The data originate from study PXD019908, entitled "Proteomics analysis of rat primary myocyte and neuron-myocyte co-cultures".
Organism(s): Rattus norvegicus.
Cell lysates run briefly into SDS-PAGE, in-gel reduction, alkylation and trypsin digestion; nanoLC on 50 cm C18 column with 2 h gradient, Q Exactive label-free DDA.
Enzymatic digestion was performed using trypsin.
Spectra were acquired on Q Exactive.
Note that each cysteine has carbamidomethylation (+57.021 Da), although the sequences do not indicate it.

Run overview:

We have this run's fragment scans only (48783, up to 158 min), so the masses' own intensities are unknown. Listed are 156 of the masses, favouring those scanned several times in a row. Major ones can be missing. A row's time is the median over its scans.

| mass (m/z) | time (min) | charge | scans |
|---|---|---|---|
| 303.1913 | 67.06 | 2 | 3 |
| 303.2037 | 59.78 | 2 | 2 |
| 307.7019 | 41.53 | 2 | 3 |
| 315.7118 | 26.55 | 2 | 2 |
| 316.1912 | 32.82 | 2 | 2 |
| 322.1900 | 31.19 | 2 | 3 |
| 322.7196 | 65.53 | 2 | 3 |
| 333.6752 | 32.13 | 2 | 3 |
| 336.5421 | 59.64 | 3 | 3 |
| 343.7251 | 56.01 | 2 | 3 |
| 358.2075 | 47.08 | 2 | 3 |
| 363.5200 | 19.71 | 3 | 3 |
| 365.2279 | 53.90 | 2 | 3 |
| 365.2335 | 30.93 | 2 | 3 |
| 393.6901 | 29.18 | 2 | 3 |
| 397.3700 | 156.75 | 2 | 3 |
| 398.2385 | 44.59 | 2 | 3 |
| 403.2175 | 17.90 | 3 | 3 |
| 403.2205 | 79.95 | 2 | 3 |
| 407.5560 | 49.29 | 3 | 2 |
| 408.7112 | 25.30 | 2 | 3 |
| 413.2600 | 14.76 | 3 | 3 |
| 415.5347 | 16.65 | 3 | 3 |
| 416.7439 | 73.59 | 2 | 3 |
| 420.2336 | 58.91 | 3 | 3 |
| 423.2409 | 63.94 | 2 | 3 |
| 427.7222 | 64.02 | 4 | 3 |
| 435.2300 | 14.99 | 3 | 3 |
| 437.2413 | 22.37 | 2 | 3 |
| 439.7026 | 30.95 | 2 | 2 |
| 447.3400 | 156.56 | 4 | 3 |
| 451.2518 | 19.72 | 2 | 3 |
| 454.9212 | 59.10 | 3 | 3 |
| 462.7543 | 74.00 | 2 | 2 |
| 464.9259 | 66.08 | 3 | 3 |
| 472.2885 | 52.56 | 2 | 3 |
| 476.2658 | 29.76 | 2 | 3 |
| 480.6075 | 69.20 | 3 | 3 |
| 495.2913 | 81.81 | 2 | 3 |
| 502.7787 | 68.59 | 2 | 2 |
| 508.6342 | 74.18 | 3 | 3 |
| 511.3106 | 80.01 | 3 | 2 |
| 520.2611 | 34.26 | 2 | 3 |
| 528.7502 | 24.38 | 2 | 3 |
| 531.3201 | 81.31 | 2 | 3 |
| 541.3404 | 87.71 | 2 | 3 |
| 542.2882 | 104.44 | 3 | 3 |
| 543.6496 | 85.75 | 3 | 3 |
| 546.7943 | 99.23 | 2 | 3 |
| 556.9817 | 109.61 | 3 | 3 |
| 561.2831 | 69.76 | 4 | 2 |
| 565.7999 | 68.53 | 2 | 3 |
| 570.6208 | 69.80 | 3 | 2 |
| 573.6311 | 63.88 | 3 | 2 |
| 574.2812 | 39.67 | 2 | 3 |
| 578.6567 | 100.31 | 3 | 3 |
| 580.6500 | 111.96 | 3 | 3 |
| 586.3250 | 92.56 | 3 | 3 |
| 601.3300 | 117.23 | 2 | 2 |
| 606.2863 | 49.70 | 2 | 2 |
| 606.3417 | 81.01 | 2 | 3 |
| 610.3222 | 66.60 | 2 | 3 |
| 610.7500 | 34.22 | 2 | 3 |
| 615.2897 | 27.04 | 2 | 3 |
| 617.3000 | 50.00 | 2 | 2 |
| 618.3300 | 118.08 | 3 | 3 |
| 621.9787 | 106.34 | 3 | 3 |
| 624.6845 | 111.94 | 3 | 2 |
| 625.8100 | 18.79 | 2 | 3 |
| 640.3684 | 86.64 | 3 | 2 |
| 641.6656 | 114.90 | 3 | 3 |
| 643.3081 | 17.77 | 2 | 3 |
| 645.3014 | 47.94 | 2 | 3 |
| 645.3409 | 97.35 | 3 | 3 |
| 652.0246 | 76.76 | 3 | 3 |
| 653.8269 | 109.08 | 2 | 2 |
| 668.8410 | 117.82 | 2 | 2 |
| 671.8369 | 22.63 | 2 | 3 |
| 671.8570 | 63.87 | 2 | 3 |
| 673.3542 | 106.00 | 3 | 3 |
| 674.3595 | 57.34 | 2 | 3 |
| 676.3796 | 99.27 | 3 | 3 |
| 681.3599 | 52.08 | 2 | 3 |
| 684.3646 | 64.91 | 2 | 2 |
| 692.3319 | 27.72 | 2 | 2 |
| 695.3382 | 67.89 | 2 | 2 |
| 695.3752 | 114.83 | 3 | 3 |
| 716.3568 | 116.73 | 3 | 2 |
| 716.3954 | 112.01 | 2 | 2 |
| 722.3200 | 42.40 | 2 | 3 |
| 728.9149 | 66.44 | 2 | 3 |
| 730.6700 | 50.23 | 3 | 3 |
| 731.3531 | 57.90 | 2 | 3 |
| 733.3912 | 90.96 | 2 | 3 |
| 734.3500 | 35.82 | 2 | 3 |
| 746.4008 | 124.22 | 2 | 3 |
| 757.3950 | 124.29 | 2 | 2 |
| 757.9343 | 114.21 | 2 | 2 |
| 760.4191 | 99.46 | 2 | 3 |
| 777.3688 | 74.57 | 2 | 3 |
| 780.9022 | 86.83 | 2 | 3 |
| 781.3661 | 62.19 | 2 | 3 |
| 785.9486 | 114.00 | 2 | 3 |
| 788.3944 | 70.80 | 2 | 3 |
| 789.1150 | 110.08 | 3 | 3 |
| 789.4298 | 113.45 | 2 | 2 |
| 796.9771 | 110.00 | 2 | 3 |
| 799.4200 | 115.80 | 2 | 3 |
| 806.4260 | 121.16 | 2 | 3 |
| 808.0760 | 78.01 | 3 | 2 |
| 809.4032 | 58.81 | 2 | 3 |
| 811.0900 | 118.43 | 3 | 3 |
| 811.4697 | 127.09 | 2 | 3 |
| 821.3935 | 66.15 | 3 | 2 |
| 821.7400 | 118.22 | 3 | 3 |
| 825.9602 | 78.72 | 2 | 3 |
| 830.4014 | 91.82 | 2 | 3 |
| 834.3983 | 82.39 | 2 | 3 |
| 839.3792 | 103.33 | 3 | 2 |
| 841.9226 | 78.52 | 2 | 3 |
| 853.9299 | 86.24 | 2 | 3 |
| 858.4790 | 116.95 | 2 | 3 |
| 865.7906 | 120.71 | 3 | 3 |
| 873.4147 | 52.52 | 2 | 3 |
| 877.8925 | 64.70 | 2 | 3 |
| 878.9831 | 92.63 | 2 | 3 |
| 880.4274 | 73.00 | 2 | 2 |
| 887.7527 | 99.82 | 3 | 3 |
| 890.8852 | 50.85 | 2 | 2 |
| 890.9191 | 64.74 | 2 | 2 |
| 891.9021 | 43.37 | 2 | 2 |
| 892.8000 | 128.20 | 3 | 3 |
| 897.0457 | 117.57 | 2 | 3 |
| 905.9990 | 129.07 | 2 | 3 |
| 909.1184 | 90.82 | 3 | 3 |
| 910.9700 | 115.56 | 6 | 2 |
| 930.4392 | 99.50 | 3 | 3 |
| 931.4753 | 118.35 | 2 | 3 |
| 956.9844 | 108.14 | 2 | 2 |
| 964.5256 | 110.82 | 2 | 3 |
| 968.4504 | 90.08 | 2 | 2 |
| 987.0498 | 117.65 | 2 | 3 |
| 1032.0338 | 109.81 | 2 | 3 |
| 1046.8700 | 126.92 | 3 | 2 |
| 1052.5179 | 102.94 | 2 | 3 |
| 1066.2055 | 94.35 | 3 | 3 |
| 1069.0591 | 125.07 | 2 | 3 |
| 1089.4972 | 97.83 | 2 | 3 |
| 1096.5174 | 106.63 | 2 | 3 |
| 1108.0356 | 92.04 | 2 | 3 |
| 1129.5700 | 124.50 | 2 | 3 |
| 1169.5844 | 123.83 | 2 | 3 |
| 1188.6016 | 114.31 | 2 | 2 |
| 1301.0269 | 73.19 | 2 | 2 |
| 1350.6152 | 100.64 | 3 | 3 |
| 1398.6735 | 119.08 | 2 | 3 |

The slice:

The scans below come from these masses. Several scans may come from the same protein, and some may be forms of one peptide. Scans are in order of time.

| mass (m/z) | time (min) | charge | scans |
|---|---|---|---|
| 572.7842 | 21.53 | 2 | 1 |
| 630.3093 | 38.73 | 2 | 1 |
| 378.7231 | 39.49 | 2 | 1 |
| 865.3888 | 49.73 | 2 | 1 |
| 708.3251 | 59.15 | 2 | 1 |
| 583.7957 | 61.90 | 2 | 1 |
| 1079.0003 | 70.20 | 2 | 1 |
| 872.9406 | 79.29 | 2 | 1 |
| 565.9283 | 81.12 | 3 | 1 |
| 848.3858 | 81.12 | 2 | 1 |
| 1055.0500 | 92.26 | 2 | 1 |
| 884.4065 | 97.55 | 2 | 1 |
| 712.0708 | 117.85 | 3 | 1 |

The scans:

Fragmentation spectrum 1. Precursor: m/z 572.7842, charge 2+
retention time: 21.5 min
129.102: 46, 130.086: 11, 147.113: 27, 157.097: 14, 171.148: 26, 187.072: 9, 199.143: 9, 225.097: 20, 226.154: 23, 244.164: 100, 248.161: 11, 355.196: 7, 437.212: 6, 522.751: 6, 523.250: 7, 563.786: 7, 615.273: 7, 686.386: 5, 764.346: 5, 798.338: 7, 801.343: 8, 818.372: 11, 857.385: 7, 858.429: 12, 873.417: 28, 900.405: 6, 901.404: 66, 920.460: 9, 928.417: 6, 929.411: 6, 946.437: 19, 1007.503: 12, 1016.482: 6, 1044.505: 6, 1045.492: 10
Candidates:
1. VGEGDGQKEPK isolated at M+1 [0.99]
From: Supervillin (Svil, A0A8I6GFU3)
Identified fragments:
244.16  y2
901.40  b9 13C
129.10  a2
147.11  y1
226.15  y2-H2O
157.10  b2
858.43  y8
130.09  y1-NH3
187.07  internal GE
355.20  y3-H2O
523.25  y10²⁺ 13C
1044.51  y10
900.41  b9
522.75  y10²⁺
686.39  y6

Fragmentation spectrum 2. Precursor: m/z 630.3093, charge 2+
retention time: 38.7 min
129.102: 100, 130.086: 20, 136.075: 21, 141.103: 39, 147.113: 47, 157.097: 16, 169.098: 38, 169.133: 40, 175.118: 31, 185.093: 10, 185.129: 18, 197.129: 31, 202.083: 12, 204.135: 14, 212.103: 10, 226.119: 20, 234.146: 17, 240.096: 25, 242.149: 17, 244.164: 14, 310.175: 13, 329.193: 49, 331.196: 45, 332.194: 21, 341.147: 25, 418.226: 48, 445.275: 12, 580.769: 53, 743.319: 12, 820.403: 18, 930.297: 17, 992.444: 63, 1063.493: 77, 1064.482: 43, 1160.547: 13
Candidates:
1. VPAGDSSLDSPSK [0.99]
From: Supervillin (Svil, A0A8I6GFU3)
Identified fragments:
129.10  y1-H2O
1063.49  y11
992.44  y10
580.77  y12²⁺
418.23  y4
147.11  y1
331.20  y3
169.13  a2
141.10  internal PA-CO
169.10  internal PA
197.13  b2
341.15  internal PAGD
226.12  internal PAG
130.09  y1-NH3
820.40  y8
234.15  y2
157.10  internal SP-CO
1160.55  y12
185.09  internal SP

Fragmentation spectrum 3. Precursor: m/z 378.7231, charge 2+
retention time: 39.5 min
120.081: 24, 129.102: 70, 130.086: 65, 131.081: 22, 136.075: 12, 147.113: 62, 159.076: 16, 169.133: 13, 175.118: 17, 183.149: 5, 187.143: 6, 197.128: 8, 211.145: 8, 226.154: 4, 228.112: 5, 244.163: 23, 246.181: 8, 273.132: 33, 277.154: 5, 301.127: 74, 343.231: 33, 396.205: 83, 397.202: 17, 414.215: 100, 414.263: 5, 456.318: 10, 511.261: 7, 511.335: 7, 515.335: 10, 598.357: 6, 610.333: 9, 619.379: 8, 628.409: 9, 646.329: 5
Candidates:
1. TGSHKVK [0.90]
From: RGD1563302 (RGD1563302, D3ZX89)
Identified fragments:
129.10  y1-H2O
130.09  y1-NH3
147.11  y1
131.08  a2
159.08  b2
610.33  b6
246.18  y2
511.26  b5
511.34  y4
598.36  y5

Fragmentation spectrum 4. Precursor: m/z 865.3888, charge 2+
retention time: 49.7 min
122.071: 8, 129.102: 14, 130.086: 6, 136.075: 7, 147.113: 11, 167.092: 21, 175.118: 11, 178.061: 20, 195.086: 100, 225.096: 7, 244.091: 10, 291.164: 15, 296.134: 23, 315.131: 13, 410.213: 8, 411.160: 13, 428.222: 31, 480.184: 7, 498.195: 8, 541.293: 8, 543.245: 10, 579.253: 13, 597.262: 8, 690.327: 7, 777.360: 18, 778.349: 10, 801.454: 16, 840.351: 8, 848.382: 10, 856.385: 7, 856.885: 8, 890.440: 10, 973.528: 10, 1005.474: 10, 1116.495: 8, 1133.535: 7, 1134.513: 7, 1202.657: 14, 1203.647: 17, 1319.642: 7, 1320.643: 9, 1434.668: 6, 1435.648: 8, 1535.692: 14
Candidates:
1. GHTDSVQDISFDHSGK [0.99]
From: Platelet-activating factor acetylhydrolase IB subunit alpha (Pafah1b1, P63004)
Identified fragments:
195.09  b2
428.22  y4
296.13  b3
167.09  a2
777.36  y7
291.16  y3
1535.69  y14
129.10  y1-H2O
579.25  b6-H2O
411.16  b4
147.11  y1
244.09  internal QD
1005.47  y9
890.44  y8
543.25  y5
1320.64  y12 13C
597.26  b6
840.35  b8
498.20  b5
856.89  parent-NH3²⁺
410.21  y4-H2O
1116.50  y10-NH3
1133.54  y10
690.33  y6
1319.64  y12
225.10  internal HS
480.18  b5-H2O
856.39  parent-H2O²⁺
130.09  y1-NH3
1434.67  y13

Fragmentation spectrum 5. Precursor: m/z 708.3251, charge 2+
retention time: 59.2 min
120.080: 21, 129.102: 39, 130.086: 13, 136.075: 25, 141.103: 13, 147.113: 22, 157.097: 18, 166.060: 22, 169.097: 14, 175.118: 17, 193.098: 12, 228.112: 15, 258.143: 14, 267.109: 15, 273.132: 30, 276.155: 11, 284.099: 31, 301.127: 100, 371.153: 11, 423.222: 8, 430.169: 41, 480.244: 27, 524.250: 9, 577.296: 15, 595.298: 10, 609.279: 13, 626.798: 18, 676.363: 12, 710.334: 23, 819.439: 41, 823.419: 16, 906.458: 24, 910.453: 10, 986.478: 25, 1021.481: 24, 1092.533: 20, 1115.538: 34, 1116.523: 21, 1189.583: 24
Candidates:
1. YHEYITEGFEK [0.99]
From: Prostaglandin reductase 1 (Ptgr1, P97584)
Identified fragments:
301.13  b2
430.17  b3
129.10  y1-H2O
1115.54  y9
273.13  a2
480.24  y4
986.48  y8
136.08  imm Y
710.33  y6
147.11  y1
120.08  imm F
626.80  y10²⁺
823.42  y7
267.11  internal HE
258.14  y2-H2O
609.28  y5
130.09  y1-NH3
276.16  y2
423.22  y3

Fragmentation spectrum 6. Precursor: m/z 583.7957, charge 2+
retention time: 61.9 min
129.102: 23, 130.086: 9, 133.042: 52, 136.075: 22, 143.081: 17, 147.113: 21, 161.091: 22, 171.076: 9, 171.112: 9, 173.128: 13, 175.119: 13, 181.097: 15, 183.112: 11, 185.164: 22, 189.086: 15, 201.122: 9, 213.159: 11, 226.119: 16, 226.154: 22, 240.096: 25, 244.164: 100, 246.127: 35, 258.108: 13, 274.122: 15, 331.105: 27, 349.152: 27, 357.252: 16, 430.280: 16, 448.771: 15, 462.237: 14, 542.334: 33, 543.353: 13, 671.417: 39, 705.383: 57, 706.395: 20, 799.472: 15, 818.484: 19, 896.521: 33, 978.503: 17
Candidates:
1. STCLYGQLPK [0.99]
From: Glutathione S-transferase P (Gstp1, P04906)
Identified fragments:
244.16  y2
705.38  y6
133.04  imm C(cam)
246.13  internal CL-CO
542.33  y5
349.15  internal YGQ
331.11  b3-H2O
129.10  y1-H2O
226.15  y2-H2O
161.09  a2
136.08  imm Y
147.11  y1
818.48  y7
978.50  y8
357.25  y3
189.09  b2
274.12  internal CL
462.24  internal LYGQ
171.08  b2-H2O
130.09  y1-NH3

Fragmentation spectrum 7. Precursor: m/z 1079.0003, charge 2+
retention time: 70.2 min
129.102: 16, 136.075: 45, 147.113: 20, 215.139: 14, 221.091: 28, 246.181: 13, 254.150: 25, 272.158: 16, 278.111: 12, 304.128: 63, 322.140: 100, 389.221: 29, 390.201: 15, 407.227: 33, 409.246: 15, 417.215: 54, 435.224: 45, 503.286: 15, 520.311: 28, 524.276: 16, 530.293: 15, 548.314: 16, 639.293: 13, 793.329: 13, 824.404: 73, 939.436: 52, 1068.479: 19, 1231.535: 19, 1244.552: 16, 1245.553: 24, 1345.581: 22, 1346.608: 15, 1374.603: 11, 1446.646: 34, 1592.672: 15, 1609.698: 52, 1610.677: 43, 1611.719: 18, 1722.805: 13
Candidates:
1. YGTLIYTNYEN(deam)GKDDYVK [0.98]
From: Glutathione S-transferase P (Gstp1, P04906)
Identified fragments:
322.14  b3
824.40  y7
304.13  b3-H2O
417.22  b4-H2O
939.44  y8
1609.70  y13
136.08  imm Y
435.22  b4
1446.65  y12
407.23  a4
520.31  a5
221.09  b2
254.15  internal GTL-H2O
1345.58  y11
147.11  y1
1068.48  y9
1231.54  y10
548.31  b5
129.10  y1-H2O
272.16  internal GTL
524.28  y4
1592.67  y13-NH3
409.25  y3
530.29  b5-H2O
215.14  internal TL
1722.81  y14
639.29  y5
246.18  y2
278.11  internal NY

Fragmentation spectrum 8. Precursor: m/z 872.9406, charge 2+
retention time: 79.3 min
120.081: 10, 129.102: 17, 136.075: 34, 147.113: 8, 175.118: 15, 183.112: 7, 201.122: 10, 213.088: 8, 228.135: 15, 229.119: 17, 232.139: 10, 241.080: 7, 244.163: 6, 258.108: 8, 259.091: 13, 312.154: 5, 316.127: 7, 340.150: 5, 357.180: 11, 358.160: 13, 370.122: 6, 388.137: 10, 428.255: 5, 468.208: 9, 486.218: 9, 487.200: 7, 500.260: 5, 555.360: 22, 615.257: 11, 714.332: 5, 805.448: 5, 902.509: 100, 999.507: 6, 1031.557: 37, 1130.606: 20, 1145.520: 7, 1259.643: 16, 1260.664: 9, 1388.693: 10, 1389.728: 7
Candidates:
1. GAVEEEVEPSYPILGR [0.99]
From: Supervillin (Svil, A0A8I6GFU3)
Identified fragments:
902.51  y8
1031.56  y9
136.08  imm Y
555.36  y5
1130.61  y10
229.12  internal VE
1259.64  y11
228.14  b3
175.12  y1
259.09  internal EE
358.16  internal VEE
615.26  b6
357.18  b4
1388.69  y12
201.12  internal VE-CO
232.14  y2
468.21  b5-H2O
486.22  b5
241.08  internal EE-H2O
487.20  internal VEEE
714.33  b7
340.15  internal VEE-H2O
805.45  y7

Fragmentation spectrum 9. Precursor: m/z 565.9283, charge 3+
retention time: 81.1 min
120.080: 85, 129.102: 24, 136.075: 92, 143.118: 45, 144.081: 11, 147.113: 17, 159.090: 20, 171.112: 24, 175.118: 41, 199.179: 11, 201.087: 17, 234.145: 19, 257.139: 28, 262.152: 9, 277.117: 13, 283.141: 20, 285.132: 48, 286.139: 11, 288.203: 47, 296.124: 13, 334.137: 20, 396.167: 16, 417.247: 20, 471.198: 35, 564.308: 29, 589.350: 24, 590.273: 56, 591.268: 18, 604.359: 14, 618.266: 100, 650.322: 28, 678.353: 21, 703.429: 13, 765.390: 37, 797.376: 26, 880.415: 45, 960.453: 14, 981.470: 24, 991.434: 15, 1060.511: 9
Candidates:
1. HFEGFPTDSNFELR [0.99]
From: Prostaglandin reductase 1 (Ptgr1, P97584)
Identified fragments:
618.27  b5
120.08  imm F
590.27  a5
285.13  b2
288.20  y2
880.42  y7
175.12  y1
765.39  y6
471.20  b4
564.31  y4
257.14  a2
981.47  y8
678.35  y5
417.25  y3
334.14  internal FEG
396.17  b3-H2O
277.12  internal FE
1060.51  y9-H2O

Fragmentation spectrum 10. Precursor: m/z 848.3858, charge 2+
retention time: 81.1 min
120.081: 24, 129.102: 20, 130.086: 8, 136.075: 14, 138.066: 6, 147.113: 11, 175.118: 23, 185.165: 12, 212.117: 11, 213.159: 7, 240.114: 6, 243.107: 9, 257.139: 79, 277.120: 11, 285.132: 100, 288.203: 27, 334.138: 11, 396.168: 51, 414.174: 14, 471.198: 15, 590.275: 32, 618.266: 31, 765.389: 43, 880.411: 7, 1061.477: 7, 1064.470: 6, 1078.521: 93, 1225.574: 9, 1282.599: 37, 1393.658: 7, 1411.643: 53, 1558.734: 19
Same neutral mass as scan 9, at another charge and at about the same time. The peaks in common include scan 9's b2, b4, b5, y1, y2, y6 and y7.
Candidates:
1. HFEGFPTDSNFELR [0.99]
From: Prostaglandin reductase 1 (Ptgr1, P97584)
Identified fragments:
285.13  b2
1078.52  y9
257.14  a2
1411.64  y12
396.17  b3-H2O
765.39  y6
1282.60  y11
618.27  b5
288.20  y2
120.08  imm F
175.12  y1
1558.73  y13
471.20  b4
414.17  b3
334.14  internal FEG
277.12  internal FE
1225.57  y10
1393.66  y12-H2O
1061.48  y9-NH3
880.41  y7

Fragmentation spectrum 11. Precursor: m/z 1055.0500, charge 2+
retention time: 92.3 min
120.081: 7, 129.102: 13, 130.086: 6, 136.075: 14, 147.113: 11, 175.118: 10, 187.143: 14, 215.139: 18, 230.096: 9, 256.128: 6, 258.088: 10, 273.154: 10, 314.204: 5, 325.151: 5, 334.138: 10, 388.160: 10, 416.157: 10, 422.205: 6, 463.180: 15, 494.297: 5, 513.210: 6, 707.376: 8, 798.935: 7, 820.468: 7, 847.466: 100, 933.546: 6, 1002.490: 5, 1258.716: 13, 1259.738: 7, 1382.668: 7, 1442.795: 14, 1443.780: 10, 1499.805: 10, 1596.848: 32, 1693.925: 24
Candidates:
1. TGPCPPGPSPEVIIYQQLR [0.99]
From: Prostaglandin reductase 1 (Ptgr1, P97584)
Identified fragments:
847.47  y15²⁺
1596.85  y14
1693.93  y15
136.08  imm Y
1442.80  y12
1258.72  y10
175.12  y1
416.16  b4
258.09  internal PC
1499.81  y13
388.16  a4
230.10  internal PC-CO
707.38  y5
798.94  y14²⁺
820.47  y6
513.21  b5
933.55  y7
256.13  b3

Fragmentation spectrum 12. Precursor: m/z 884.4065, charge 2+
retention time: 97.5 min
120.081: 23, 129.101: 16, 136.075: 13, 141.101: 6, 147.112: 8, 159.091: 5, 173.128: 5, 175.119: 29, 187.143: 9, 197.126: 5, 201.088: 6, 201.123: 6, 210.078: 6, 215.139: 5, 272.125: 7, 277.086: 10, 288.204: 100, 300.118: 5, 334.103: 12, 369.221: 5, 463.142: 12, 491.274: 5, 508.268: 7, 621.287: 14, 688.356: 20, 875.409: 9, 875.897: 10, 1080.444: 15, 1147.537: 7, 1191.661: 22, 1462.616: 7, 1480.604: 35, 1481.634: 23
Candidates:
1. EAALVDMVNDGVEDLR + a sodium ion in place of a proton (+21.982 Da) (site open) [0.40]
From: Glutathione S-transferase P (Gstp1, P04906), if the peptide is right
Identified fragments:
288.20  y2
1480.60  b14
175.12  y1
688.36  y6
1080.44  b10
621.29  b6
875.90  parent-NH3²⁺
875.41  parent-H2O²⁺
1147.54  y10
272.13  b3
1462.62  b14-H2O
201.09  b2

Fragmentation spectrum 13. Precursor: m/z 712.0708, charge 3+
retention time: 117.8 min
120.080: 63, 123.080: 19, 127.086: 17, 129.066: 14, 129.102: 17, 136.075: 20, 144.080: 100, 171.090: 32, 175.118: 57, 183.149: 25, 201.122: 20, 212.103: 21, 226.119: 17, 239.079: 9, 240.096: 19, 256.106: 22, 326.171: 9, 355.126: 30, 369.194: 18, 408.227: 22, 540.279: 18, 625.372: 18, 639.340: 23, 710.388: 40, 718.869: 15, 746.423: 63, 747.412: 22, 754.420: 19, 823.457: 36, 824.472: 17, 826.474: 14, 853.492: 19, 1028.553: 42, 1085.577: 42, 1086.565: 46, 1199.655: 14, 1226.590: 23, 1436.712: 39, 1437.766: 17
Candidates: unknown

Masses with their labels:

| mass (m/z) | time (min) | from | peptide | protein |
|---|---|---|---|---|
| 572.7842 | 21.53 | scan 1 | VGEGDGQKEPK isolated at M+1 | Svil |
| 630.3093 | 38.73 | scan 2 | VPAGDSSLDSPSK | Svil |
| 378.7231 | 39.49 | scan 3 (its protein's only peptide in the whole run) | TGSHKVK | RGD1563302 (D3ZX89) (rests on one peptide) |
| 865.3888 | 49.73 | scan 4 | GHTDSVQDISFDHSGK | Pafah1b1 |
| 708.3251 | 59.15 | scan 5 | YHEYITEGFEK | Ptgr1 |
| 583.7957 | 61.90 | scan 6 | STCLYGQLPK | Gstp1 |
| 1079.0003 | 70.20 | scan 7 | YGTLIYTNYEN(deam)GKDDYVK | Gstp1 |
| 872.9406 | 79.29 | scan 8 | GAVEEEVEPSYPILGR | Svil |
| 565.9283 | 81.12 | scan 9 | HFEGFPTDSNFELR | Ptgr1 |
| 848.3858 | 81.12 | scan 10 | HFEGFPTDSNFELR | Ptgr1 |
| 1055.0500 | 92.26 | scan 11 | TGPCPPGPSPEVIIYQQLR | Ptgr1 |
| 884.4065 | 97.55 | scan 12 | EAALVDMVNDGVEDLR and a sodium ion in place of a proton (+21.982 Da), position not fixed by the fragments (only a guess) | Gstp1, if the peptide is right |
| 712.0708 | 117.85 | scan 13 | not assigned | - |

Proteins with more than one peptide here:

- Scans 1, 2 and 8: 3 peptides of Supervillin (Svil, A0A8I6GFU3). These scans cover residues 1008-1034 and 1150-1162 of its 2252 residues.
- Scans 5, 9, 10 and 11: 3 peptides of Prostaglandin reductase 1 (Ptgr1, P97584). These scans cover residues 12-25, 248-266 and 298-308 of its 329 residues.
- Scans 6 and 7: 2 peptides of Glutathione S-transferase P (Gstp1, P04906). These scans cover residues 46-55 and 104-121 of its 210 residues. Scan 12 may belong here too.